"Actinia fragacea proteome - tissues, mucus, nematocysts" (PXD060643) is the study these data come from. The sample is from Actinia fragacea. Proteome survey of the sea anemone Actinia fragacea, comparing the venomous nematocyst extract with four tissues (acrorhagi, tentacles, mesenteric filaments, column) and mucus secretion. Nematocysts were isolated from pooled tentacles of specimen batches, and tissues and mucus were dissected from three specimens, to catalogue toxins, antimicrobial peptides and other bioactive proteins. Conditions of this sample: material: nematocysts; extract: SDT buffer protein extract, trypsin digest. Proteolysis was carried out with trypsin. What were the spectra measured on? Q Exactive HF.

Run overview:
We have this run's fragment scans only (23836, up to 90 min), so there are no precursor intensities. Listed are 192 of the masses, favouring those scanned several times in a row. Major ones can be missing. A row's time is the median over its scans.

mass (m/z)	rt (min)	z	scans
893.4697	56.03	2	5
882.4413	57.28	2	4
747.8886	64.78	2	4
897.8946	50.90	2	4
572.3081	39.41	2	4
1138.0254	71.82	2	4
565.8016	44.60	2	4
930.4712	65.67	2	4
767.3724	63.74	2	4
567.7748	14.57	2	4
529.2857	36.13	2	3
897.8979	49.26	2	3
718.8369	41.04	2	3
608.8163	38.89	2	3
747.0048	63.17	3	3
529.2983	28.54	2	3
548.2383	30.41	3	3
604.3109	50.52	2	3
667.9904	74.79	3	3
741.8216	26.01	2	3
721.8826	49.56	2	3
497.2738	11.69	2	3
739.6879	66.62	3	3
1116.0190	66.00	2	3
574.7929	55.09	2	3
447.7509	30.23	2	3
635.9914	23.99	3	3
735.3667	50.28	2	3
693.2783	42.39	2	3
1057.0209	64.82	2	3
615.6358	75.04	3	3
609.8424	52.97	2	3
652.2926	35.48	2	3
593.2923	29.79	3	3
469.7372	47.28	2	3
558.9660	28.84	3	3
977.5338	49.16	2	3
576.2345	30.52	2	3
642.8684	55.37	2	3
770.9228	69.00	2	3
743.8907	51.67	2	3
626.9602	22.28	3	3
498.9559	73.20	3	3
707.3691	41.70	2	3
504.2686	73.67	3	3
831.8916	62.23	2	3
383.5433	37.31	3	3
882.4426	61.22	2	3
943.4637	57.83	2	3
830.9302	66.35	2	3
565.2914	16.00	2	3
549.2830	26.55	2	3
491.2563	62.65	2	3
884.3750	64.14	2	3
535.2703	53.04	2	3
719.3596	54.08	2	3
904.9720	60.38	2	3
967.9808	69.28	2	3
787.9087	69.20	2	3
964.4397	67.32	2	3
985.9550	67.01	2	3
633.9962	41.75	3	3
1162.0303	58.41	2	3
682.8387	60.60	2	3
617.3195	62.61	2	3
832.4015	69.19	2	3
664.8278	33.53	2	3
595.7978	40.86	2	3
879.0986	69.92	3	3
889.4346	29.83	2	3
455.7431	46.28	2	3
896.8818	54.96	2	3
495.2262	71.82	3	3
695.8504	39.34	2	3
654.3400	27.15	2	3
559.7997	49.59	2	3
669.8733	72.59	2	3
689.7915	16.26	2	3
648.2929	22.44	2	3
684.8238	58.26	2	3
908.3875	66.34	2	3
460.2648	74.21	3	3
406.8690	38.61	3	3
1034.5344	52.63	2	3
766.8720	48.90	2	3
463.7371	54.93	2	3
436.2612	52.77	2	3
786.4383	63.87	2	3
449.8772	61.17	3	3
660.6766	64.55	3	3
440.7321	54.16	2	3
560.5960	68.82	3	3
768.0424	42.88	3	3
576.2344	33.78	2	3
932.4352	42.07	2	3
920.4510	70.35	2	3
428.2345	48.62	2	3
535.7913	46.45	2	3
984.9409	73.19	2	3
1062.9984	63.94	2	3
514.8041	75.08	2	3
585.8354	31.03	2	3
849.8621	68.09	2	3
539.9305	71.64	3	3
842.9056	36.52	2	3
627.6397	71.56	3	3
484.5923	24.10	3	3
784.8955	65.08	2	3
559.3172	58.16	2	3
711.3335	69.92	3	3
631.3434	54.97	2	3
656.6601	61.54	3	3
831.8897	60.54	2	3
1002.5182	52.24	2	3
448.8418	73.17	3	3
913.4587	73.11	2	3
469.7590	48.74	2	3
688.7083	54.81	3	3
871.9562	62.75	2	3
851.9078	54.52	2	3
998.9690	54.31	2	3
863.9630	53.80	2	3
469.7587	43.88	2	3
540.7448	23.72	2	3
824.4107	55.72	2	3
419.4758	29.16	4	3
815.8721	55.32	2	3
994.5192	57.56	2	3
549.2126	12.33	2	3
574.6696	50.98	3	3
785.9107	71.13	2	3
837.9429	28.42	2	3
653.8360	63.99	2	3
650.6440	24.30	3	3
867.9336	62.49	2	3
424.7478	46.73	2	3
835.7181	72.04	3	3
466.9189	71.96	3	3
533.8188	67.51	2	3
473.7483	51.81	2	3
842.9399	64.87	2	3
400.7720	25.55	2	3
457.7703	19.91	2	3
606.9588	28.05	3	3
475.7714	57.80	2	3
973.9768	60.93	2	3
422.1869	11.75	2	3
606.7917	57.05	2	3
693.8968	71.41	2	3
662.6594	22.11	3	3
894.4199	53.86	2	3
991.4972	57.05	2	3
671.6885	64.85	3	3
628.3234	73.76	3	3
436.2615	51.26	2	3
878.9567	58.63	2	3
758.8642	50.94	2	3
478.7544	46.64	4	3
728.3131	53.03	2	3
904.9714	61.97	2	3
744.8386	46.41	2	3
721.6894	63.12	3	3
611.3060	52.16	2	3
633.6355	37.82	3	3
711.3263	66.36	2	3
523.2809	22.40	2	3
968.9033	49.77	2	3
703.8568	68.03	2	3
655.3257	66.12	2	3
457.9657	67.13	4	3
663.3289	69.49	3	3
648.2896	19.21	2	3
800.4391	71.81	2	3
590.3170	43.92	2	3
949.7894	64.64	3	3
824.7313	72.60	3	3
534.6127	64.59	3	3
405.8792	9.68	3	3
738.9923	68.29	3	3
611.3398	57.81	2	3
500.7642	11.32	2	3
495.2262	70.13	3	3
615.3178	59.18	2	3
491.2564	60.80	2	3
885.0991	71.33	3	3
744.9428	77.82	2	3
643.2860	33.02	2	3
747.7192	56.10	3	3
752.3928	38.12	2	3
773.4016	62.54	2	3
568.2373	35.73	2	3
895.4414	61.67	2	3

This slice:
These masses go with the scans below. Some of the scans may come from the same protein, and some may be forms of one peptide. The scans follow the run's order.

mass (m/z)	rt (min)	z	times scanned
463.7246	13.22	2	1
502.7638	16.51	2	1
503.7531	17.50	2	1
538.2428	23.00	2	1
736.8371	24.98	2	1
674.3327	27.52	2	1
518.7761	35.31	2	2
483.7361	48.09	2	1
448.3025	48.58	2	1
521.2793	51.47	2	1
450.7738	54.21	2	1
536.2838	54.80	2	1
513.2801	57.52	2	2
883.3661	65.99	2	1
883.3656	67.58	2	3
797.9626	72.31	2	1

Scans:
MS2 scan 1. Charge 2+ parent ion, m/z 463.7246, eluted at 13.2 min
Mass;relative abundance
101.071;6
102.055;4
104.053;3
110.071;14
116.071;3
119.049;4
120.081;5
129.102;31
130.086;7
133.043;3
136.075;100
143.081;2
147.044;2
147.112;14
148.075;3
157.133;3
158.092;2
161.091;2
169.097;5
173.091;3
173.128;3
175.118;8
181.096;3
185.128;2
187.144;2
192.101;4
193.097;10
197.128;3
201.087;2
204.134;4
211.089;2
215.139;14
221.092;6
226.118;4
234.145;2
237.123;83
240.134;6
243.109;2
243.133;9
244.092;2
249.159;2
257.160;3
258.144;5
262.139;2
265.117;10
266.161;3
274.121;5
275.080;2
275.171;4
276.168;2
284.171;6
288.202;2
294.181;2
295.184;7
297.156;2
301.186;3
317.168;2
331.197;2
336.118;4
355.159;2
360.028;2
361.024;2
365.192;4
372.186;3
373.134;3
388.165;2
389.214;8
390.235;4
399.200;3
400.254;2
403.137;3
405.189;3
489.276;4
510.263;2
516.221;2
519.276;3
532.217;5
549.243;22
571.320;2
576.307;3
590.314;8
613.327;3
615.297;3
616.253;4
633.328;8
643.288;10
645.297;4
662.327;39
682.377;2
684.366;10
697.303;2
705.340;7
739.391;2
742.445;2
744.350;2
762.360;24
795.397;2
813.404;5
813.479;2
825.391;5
Identified fragments:
147.11: y_1 +K
275.17: y_2 +Q
389.21: y_3 +N
549.24: y_4 +C(+57.02)
662.33: y_5 +L
825.39: y_6 +Y
265.12: b_2 +TY
129.10: y_1-H2O
130.09: y_1-NH3
257.16: y_2-H2O
258.14: y_2-NH3
372.19: y_3-NH3
532.22: y_4-NH3
645.30: y_5-NH3
237.12: a_2
243.11: NQ internal
274.12: LC(+57.02) internal
275.08: C(+57.02)N internal
388.17: LC(+57.02)N internal
403.14: C(+57.02)NQ internal
516.22: LC(+57.02)NQ internal
101.07: imm. Q
133.04: imm. C(cam)
136.08: imm. Y
Peptide: TYLC(+57.02)NQK - 0.99

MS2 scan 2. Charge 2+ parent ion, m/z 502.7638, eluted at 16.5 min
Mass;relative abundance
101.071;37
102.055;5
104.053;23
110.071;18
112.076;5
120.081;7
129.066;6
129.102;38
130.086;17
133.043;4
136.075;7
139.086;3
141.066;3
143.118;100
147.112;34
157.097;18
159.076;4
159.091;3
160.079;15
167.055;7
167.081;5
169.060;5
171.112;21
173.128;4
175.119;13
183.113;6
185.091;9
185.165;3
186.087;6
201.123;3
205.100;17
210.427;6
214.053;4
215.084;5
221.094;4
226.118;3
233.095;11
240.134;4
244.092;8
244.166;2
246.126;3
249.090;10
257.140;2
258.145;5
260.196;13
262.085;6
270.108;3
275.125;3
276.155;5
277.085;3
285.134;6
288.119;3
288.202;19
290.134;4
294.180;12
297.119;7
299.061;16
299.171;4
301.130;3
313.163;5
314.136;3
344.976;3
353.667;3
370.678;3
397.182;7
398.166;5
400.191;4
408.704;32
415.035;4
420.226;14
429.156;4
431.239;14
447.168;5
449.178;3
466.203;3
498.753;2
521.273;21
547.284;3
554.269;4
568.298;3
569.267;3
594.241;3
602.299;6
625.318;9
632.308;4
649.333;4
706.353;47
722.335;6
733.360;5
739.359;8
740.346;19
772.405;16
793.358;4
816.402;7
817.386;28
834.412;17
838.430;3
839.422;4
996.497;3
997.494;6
Identified fragments:
147.11: y_1 +K
260.20: y_2 +I
420.23: y_3 +C(+57.02)
521.27: y_4 +T
649.33: y_5 +Q
706.35: y_6 +G
834.41: y_7 +Q
171.11: b_2 +GI
299.17: b_3 +Q
129.10: y_1-H2O
130.09: y_1-NH3
632.31: y_5-NH3
816.40: y_7-H2O
817.39: y_7-NH3
408.70: y_7-H2O++
143.12: a_2
447.17: GQTC(+57.02) internal
101.07: imm. Q
133.04: imm. C(cam)
Peptide: GIQGQTC(+57.02)IK - 0.99
Likely co-fragmented peptide: M(+15.99)TMEGTVNGHHFK (3+, m/z 502.23): b_2 249.09, y_2 294.18, y_3 431.24, y_4 568.30, y_5 625.32, y_6 739.36, y_7 838.43, y_9 996.50

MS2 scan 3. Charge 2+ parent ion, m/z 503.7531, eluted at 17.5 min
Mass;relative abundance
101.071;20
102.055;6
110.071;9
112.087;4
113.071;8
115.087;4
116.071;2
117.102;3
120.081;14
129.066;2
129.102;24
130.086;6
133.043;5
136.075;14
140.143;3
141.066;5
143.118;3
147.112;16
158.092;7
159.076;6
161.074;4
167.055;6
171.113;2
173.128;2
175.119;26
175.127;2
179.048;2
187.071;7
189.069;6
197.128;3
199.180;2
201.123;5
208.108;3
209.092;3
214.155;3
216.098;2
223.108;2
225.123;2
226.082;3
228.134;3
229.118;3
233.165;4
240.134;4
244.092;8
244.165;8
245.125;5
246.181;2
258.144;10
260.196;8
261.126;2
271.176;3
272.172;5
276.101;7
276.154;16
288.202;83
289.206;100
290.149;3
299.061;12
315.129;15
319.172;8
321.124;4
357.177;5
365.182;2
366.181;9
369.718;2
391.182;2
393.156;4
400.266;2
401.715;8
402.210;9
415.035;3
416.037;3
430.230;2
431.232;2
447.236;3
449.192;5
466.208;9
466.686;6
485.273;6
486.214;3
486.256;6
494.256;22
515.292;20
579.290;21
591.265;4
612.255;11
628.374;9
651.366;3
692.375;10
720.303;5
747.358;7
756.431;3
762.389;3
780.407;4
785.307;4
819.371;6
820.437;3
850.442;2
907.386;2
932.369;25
Identified fragments:
175.12: y_1 +R
319.17: y_3 +GS
466.21: y_4 +M(+15.99)
579.29: y_5 +I
290.15: y_5++
692.38: y_6 +I
820.44: y_7 +Q
187.07: b_2 +AD
315.13: b_3 +Q
158.09: y_1-NH3
245.13: y_2-NH3
515.29: y_5-CH4SO
628.37: y_6-CH4SO
756.43: y_7-CH4SO
401.72: y_7-H2O++
402.21: y_7-NH3++
159.08: a_2
101.07: imm. Q
112.09: imm. R-NH3
Peptide: ADQIIM(+15.99)GSR - 0.99

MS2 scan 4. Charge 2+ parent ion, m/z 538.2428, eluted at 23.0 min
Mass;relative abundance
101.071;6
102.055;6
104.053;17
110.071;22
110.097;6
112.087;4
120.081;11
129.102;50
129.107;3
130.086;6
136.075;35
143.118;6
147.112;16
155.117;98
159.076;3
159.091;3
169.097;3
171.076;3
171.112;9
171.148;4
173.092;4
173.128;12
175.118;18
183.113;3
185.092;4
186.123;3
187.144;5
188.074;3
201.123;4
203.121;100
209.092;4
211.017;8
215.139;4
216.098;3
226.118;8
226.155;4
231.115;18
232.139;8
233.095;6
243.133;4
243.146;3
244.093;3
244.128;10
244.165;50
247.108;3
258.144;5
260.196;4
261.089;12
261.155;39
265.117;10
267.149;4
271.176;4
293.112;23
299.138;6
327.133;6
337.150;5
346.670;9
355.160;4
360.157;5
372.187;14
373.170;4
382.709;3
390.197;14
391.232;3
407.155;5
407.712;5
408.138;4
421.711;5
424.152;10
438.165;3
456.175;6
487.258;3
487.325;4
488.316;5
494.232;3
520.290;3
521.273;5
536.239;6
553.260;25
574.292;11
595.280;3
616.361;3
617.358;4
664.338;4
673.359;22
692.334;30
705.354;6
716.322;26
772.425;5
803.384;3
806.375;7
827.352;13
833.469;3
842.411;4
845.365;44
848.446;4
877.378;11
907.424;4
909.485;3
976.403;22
Identified fragments:
147.11: y_1 +K
261.16: y_2 +N
390.20: y_3 +E
553.26: y_4 +Y
716.32: y_5 +Y
845.37: y_6 +E
976.40: y_7 +M
231.12: b_2 +VM
360.16: b_3 +E
129.10: y_1-H2O
130.09: y_1-NH3
243.15: y_2-H2O
244.13: y_2-NH3
372.19: y_3-H2O
373.17: y_3-NH3
827.35: y_6-H2O
203.12: a_2
407.16: YEN internal
424.15: MEY internal
438.17: EYY-H2O internal
456.18: EYY internal
102.06: imm. E
104.05: imm. M
136.08: imm. Y
Peptide: VMEYYENK - 0.99
Likely co-fragmented peptide: KLDYGQHVVSGTPGR (3+, m/z 538.62): y_1 175.12, y_2 232.14, y_5 487.26, y_6 574.29, y_7 673.36, b_6 705.35, y_8 772.43, b_7 842.41, y_9 909.49

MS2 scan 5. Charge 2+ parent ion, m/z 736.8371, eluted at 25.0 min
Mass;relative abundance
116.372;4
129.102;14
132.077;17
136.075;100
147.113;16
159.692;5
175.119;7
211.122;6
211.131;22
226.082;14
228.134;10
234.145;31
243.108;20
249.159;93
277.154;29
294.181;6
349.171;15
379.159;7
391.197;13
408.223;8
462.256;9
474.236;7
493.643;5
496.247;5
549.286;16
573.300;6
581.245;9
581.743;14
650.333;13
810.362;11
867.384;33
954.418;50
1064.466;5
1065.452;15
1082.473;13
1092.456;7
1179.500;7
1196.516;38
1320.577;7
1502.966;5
Identified fragments:
147.11: y_1 +K
234.15: y_2 +S
349.17: y_3 +D
462.26: y_4 +L
549.29: y_5 +S
650.33: y_6 +T
810.36: y_7 +C(+57.02)
867.38: y_8 +G
954.42: y_9 +S
1082.47: y_10 +Q
1196.52: y_11 +N
277.15: b_2 +YL
391.20: b_3 +N
129.10: y_1-H2O
1064.47: y_10-H2O
1065.45: y_10-NH3
1179.50: y_11-NH3
249.16: a_2
228.13: LN internal
243.11: NQ internal
136.08: imm. Y
Peptide: YLNQSGC(+57.02)TSLDSK - 0.99

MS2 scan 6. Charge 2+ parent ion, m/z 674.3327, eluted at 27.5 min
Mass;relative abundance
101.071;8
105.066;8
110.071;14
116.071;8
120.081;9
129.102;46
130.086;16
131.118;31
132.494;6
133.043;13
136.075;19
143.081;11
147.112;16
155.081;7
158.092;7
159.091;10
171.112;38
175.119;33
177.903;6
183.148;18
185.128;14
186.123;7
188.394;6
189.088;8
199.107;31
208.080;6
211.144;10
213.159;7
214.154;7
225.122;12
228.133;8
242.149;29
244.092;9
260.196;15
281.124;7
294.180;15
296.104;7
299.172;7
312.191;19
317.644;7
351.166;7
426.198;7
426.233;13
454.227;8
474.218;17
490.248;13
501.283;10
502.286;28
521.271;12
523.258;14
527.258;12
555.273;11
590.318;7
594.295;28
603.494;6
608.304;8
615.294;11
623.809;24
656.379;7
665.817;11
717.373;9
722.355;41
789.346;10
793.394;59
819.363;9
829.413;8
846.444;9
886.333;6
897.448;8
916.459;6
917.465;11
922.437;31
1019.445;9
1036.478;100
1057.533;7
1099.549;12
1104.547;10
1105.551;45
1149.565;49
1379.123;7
Identified fragments:
175.12: y_1 +R
523.26: y_4 +NYA
594.30: y_5 +A
722.36: y_6 +Q
793.39: y_7 +A
922.44: y_8 +E
1036.48: y_9 +N
1149.57: y_10 +L
623.81: y_11++ +P
199.11: b_2 +TP
312.19: b_3 +L
426.23: b_4 +N
555.27: b_5 +E
158.09: y_1-NH3
1019.45: y_9-NH3
615.29: y_11-NH3++
294.18: b_3-H2O
608.30: b_6-H2O
171.11: a_2
665.82: precursor-NH3++
183.15: PL-CO internal
211.14: PL internal
228.13: LN internal
244.09: NE internal
454.23: PLNE internal
101.07: imm. Q
136.08: imm. Y
Peptide: TPLNEAQANYAR - 0.90

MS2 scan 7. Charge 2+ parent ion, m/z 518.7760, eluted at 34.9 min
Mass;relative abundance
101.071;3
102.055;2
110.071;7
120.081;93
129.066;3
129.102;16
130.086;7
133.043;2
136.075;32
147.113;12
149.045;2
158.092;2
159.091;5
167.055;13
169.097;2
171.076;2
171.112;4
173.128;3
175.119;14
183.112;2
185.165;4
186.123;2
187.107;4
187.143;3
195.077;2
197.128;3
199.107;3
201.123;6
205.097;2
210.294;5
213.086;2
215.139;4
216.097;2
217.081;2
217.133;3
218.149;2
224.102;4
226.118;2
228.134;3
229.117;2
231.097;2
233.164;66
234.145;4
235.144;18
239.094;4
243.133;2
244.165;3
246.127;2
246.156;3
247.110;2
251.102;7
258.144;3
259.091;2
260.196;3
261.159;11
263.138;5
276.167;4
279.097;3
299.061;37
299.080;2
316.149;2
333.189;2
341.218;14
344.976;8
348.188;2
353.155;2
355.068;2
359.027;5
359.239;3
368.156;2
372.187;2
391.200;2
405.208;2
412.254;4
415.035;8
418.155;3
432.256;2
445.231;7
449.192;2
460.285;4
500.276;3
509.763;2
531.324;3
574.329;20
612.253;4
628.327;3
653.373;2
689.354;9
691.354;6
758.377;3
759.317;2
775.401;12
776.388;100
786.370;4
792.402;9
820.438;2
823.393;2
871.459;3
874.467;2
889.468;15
Identified fragments:
175.12: y_1 +R
246.16: y_2 +A
359.24: y_3 +L
460.29: y_4 +T
574.33: y_5 +N
689.35: y_6 +D
776.39: y_7 +S
889.47: y_8 +L
261.16: b_2 +FL
348.19: b_3 +S
158.09: y_1-NH3
758.38: y_7-H2O
871.46: y_8-H2O
233.16: a_2
509.76: precursor-H2O++
173.13: LS-CO internal
183.11: LS-H2O internal
187.14: TL-CO internal
197.13: TL-H2O internal
201.12: LS internal
215.14: TL internal
216.10: NT internal
316.15: LSD internal
418.16: SDNT internal
120.08: imm. F
Peptide: FLSDNTLAR - 0.99

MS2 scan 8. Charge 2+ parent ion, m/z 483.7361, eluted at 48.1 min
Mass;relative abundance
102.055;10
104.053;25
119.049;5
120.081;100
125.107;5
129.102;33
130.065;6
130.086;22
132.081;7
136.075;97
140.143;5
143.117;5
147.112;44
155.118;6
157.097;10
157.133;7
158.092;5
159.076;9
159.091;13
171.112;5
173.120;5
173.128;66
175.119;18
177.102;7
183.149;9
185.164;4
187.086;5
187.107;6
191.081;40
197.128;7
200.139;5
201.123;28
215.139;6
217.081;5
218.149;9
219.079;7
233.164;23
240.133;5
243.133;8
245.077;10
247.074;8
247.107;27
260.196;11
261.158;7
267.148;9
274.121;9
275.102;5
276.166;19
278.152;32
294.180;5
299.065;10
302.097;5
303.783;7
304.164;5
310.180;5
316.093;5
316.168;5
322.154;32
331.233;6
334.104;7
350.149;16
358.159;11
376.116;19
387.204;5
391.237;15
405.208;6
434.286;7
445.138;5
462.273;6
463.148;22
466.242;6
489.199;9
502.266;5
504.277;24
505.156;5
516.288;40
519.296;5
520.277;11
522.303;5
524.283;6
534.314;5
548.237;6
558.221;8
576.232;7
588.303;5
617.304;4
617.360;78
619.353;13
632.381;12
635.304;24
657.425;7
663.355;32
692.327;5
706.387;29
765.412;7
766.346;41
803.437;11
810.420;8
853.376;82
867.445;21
Identified fragments:
147.11: y_1 +K
278.15: y_2 +M
391.24: y_3 +I
520.28: y_4 +E
635.30: y_5 +D
766.35: y_6 +M
853.38: y_7 +S
201.12: b_2 +LS
576.23: b_5 +MDE
129.10: y_1-H2O
130.09: y_1-NH3
502.27: y_4-H2O
558.22: b_5-H2O
173.13: a_2
548.24: a_5
316.09: SMD-H2O internal
334.10: SMD internal
358.16: DEI internal
376.12: MDE internal
463.15: SMDE internal
489.20: MDEI internal
102.06: imm. E
104.05: imm. M
Peptide: LSMDEIMK - 0.99

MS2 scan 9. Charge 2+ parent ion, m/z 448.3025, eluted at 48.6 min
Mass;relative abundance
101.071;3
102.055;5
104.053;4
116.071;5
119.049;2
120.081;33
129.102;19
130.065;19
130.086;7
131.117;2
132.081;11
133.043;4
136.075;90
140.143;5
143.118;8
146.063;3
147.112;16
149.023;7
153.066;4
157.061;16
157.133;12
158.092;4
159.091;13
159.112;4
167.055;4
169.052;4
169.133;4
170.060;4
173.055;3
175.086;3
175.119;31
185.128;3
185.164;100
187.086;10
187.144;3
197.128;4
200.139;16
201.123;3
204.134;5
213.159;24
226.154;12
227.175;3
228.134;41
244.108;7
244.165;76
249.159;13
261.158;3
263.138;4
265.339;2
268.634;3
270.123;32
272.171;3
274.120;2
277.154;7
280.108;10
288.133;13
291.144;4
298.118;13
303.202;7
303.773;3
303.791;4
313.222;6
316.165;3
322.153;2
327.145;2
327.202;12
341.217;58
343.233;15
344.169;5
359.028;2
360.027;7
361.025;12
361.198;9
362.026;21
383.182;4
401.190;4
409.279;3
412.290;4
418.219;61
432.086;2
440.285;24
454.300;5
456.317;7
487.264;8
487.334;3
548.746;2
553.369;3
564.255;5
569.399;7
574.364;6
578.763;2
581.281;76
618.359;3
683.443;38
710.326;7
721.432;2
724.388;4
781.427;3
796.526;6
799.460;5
Identified fragments:
147.11: y_1 +K
244.17: y_2 +P
343.23: y_3 +V
456.32: y_4 +L
569.40: y_5 +I
683.44: y_6 +N
796.53: y_7 +I
213.16: b_2 +VI
327.20: b_3 +N
440.29: b_4 +I
553.37: b_5 +L
129.10: y_1-H2O
130.09: y_1-NH3
226.15: y_2-H2O
185.16: a_2
412.29: a_4
341.22: INI internal
454.30: INIL internal
Peptide: VINILVPK - 0.99

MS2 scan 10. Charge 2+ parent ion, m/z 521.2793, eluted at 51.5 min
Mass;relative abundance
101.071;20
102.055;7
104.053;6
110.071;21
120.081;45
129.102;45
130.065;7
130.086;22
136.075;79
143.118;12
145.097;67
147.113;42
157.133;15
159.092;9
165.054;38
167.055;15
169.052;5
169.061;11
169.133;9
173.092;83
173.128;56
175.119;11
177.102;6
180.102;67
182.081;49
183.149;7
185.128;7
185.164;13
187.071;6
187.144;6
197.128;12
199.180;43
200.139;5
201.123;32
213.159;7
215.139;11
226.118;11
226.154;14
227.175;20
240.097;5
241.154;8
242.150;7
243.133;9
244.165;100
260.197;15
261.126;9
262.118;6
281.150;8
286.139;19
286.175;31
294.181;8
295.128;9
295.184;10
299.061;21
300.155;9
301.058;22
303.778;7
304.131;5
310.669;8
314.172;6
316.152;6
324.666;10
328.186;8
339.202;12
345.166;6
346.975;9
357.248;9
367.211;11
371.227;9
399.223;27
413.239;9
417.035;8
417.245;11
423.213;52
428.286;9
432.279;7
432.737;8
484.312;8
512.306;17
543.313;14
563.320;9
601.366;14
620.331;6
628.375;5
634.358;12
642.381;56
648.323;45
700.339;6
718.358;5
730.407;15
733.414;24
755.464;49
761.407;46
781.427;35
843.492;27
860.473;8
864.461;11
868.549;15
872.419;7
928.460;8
Identified fragments:
147.11: y_1 +K
260.20: y_2 +I
432.28: y_4 +TA
563.32: y_5 +M
634.36: y_6 +A
781.43: y_7 +F
928.46: y_8 +M(+15.99)
261.13: b_2 +IM(+15.99)
129.10: y_1-H2O
130.09: y_1-NH3
864.46: y_8-CH4SO
197.13: b_2-CH4SO
718.36: b_7-CH4SO
104.05: imm. M
120.08: imm. F
Peptide: IM(+15.99)FAMTAIK - 0.90
Likely co-fragmented peptide: TAIIVDALPK (2+, m/z 520.82): b_2 173.09, y_2 244.17, b_3 286.18, y_3 357.25, y_4 428.29, y_5 543.31, y_6 642.38, y_7 755.46, y_8 868.55

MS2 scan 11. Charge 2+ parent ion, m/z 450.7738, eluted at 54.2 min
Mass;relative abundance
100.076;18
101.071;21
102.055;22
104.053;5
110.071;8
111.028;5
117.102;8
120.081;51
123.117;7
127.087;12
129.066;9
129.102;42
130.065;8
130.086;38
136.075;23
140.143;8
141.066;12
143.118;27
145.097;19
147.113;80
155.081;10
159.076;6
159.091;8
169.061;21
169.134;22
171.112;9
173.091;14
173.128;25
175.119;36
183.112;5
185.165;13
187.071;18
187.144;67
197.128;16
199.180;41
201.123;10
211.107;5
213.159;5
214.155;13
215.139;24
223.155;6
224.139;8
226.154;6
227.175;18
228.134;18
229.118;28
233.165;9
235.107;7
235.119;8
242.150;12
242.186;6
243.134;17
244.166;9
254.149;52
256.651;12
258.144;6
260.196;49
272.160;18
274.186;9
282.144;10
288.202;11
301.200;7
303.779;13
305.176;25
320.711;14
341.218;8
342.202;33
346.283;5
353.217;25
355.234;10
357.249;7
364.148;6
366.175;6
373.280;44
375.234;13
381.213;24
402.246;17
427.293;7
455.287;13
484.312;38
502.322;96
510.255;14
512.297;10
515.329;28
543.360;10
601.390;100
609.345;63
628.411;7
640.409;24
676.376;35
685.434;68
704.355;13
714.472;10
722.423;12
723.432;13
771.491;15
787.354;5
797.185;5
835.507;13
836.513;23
Identified fragments:
147.11: y_1 +K
260.20: y_2 +L
373.28: y_3 +L
502.32: y_4 +E
601.39: y_5 +V
301.20: y_5++
714.47: y_6 +I
771.49: y_7 +G
187.07: b_2 +EG
129.10: y_1-H2O
130.09: y_1-NH3
242.19: y_2-H2O
484.31: y_4-H2O
169.06: b_2-H2O
282.14: b_3-H2O
381.21: b_4-H2O
510.26: b_5-H2O
102.06: a_1
159.08: a_2
272.16: a_3
342.20: IVE internal
455.29: IVEL internal
Peptide: EGIVELLK - 0.99
Likely co-fragmented peptide: TLGIIGLGR (2+, m/z 450.29): y_1 175.12, b_2 215.14, y_4 402.25, y_5 515.33, y_6 628.41, y_7 685.43

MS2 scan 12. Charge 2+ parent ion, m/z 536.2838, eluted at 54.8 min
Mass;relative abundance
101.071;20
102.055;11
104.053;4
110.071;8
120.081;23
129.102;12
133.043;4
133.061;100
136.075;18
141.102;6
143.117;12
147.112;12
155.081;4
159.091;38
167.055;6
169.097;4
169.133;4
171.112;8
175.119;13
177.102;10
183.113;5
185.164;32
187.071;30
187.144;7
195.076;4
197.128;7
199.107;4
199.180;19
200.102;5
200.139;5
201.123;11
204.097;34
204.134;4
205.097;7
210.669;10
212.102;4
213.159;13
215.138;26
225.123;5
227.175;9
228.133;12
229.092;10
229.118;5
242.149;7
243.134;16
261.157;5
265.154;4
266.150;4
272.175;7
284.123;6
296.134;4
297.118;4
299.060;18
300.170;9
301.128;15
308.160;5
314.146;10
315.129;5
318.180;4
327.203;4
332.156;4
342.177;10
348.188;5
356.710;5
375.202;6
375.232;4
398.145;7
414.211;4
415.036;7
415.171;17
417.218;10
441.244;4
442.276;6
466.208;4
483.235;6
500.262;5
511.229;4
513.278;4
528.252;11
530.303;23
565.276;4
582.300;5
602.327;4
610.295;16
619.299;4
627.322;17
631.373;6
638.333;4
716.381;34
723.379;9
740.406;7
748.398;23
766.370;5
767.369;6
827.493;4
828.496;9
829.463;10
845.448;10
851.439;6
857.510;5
Identified fragments:
133.06: y_1 +N
204.10: y_2 +A
332.16: y_3 +Q
213.16: b_2 +VL
513.28: b_4 +WN
627.32: b_5 +N
740.41: b_6 +I
187.07: y_2-NH3
314.15: y_3-H2O
315.13: y_3-NH3
610.30: b_5-NH3
723.38: b_6-NH3
851.44: b_7-NH3
185.16: a_2
342.18: NNI internal
414.21: LWN internal
415.17: WNN internal
528.25: LWNN internal
101.07: imm. Q
159.09: imm. W
Peptide: VLWNNIQAN - 0.99

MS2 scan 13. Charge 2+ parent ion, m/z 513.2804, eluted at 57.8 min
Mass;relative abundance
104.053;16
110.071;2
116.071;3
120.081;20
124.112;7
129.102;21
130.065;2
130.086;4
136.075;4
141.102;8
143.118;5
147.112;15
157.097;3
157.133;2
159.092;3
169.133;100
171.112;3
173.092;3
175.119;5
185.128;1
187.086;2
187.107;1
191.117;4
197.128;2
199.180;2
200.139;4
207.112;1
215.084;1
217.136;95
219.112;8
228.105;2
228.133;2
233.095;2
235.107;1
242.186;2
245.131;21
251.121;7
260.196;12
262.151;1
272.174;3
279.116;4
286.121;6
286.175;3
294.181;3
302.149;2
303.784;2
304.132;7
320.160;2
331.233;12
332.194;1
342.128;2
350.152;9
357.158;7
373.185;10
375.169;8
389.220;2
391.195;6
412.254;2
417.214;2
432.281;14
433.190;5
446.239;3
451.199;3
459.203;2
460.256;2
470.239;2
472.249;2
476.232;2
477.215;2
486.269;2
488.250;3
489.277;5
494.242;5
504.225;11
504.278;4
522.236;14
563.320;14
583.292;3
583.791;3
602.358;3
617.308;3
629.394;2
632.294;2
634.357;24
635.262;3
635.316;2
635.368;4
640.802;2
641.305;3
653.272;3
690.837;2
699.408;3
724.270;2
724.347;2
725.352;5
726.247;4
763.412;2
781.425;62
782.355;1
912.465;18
Against scan 10, the neutral mass is about 16.00 Da lighter. Recurring here: scan 10's y_1, y_2, y_4, y_5, y_6 and y_7. Shifted by that mass: scan 10's b_2 to 245.13, y_8 to 912.47.
Identified fragments:
147.11: y_1 +K
260.20: y_2 +I
331.23: y_3 +A
432.28: y_4 +T
563.32: y_5 +M
634.36: y_6 +A
781.43: y_7 +F
912.47: y_8 +M
245.13: b_2 +IM
129.10: y_1-H2O
130.09: y_1-NH3
242.19: y_2-H2O
763.41: y_7-H2O
217.14: a_2
504.28: precursor-H2O++
157.13: AI-CO internal
173.09: TA internal
185.13: AI internal
191.12: FA-CO internal
215.08: MT-H2O internal
219.11: FA internal
233.10: MT internal
251.12: MF-CO internal
279.12: MF internal
286.12: AMT-H2O internal
286.18: TAI internal
304.13: AMT internal
350.15: MFA internal
375.17: AMTA internal
417.21: MTAI internal
451.20: FAMT internal
104.05: imm. M
120.08: imm. F
Peptide: IMFAMTAIK - 0.99

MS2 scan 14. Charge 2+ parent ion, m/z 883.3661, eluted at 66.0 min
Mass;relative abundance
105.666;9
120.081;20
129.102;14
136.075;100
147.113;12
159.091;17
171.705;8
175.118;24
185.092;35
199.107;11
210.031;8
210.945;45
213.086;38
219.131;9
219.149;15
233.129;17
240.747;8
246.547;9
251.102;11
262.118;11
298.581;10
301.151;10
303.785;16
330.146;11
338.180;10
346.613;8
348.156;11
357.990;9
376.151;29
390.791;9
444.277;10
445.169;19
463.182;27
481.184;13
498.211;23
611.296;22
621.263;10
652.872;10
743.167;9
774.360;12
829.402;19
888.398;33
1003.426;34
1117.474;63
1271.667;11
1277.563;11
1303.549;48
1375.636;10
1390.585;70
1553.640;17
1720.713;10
Identified fragments:
175.12: y_1 +R
338.18: y_2 +Y
498.21: y_3 +C(+57.02)
611.30: y_4 +L
774.36: y_5 +Y
888.40: y_6 +N
1003.43: y_7 +D
1117.47: y_8 +N
1303.55: y_9 +W
1390.59: y_10 +S
1553.64: y_11 +Y
213.09: b_2 +DP
376.15: b_3 +Y
463.18: b_4 +S
481.18: y_3-NH3
445.17: b_4-H2O
185.09: a_2
348.16: a_3
251.10: YS internal
136.08: imm. Y
159.09: imm. W
Peptide: DPYSWNDNYLC(+57.02)YR - 0.99

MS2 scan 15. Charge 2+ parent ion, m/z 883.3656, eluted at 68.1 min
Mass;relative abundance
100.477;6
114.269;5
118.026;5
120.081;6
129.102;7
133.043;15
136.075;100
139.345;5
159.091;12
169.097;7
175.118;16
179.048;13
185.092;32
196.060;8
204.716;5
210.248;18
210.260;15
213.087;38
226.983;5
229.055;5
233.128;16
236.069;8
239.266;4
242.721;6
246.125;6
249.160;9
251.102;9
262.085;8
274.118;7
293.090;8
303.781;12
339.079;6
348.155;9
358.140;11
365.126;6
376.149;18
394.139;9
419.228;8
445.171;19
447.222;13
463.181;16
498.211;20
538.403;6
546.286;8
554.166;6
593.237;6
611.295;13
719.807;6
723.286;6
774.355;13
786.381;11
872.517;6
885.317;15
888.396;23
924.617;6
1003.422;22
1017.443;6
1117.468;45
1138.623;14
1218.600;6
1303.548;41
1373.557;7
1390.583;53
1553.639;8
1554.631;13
Same precursor as scan 14, but 2 min later. Shared peaks include scan 14's y_4, y_5, y_6, y_7, y_8, y_9, y_10 and y_11.
Identified fragments:
175.12: y_1 +R
498.21: y_3 +C(+57.02)Y
611.30: y_4 +L
774.36: y_5 +Y
888.40: y_6 +N
1003.42: y_7 +D
1117.47: y_8 +N
1303.55: y_9 +W
1390.58: y_10 +S
1553.64: y_11 +Y
213.09: b_2 +DP
376.15: b_3 +Y
463.18: b_4 +S
1373.56: y_10-NH3
358.14: b_3-H2O
445.17: b_4-H2O
185.09: a_2
348.16: a_3
251.10: YS internal
274.12: SW internal
133.04: imm. C(cam)
136.08: imm. Y
159.09: imm. W
1554.63: y_11 isotope
Peptide: DPYSWNDNYLC(+57.02)YR - 0.99

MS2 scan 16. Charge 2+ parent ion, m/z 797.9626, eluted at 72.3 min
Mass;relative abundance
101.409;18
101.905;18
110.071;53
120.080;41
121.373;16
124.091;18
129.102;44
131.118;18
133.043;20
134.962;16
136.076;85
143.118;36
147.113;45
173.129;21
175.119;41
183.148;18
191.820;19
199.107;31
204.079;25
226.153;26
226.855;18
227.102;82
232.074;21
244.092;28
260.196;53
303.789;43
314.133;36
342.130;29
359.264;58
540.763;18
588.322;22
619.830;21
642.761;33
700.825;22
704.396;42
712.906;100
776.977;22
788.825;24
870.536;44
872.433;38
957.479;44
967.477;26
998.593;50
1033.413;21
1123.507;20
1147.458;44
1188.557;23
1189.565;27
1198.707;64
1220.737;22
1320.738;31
Identified fragments:
147.11: y_1 +K
260.20: y_2 +I
359.26: y_3 +V
870.54: y_8
998.59: y_9 +Q
1198.71: y_11 +SL
712.91: y_13++ +PE
967.48: b_9
129.10: y_1-H2O
704.40: y_13-NH3++
143.12: a_2
314.13: PES internal
Peptide: GLPESLQNQVAVVIK - 0.99

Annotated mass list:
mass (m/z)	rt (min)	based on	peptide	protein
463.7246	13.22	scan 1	TYLC(+57.02)NQK	Metalloendopeptidase (A0A6P8JEU5)
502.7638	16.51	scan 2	GIQGQTC(+57.02)IK	Metalloendopeptidase (A0A6P8JEU5)
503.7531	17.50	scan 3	ADQIIM(+15.99)GSR	Universal stress protein A-like protein (A0A6P8IRU8)
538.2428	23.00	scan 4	VMEYYENK	Universal stress protein A-like protein (A0A6P8IRU8)
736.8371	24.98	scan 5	YLNQSGC(+57.02)TSLDSK	Unconventional myosin-Ia-like isoform X1 (A0A6P8IHZ6)
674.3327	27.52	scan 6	TPLNEAQANYAR	Unconventional myosin-Ia-like isoform X1 (A0A6P8IHZ6)
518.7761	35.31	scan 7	FLSDNTLAR	Unconventional myosin-Ia-like isoform X1 (A0A6P8IHZ6)
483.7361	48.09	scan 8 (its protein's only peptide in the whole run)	LSMDEIMK	Reticulocalbin-2-like (A0A6P8HFX3) (rests on one peptide)
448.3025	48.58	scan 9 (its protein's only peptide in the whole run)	VINILVPK	PAN2-PAN3 deadenylation complex catalytic subunit PAN2 (A0A6P8I525) (rests on one peptide)
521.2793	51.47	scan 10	IM(+15.99)FAMTAIK	Small ribosomal subunit protein uS13 (A0A6P8IFF3)
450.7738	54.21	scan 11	EGIVELLK	Unconventional myosin-Ia-like isoform X1 (A0A6P8IHZ6)
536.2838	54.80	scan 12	VLWNNIQAN	Metalloendopeptidase (A0A6P8JEU5)
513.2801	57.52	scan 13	IMFAMTAIK	Small ribosomal subunit protein uS13 (A0A6P8IFF3)
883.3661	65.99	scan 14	DPYSWNDNYLC(+57.02)YR	Metalloendopeptidase (A0A6P8JEU5)
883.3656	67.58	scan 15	DPYSWNDNYLC(+57.02)YR	Metalloendopeptidase (A0A6P8JEU5)
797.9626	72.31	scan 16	GLPESLQNQVAVVIK	Uncharacterized protein LOC116303760 (A0A6P8IQ69)

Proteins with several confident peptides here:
- Scans 1, 2, 12, 14 and 15: 4 peptides of Metalloendopeptidase (LOC116308604, A0A6P8JEU5, Actinia tenebrosa). These scans cover residues 197-205, 294-302, 308-320 and 593-599 of its 610 residues.
- Scans 3 and 4: 2 peptides of Universal stress protein A-like protein (LOC116304091, A0A6P8IRU8, Actinia tenebrosa). These scans cover residues 78-85 and 115-123 of its 165 residues.
- Scans 5, 6, 7 and 11: 4 peptides of Unconventional myosin-Ia-like isoform X1 (LOC116301549, A0A6P8IHZ6, Actinia tenebrosa). These scans cover residues 286-298, 391-402, 550-558 and 713-720 of its 1126 residues.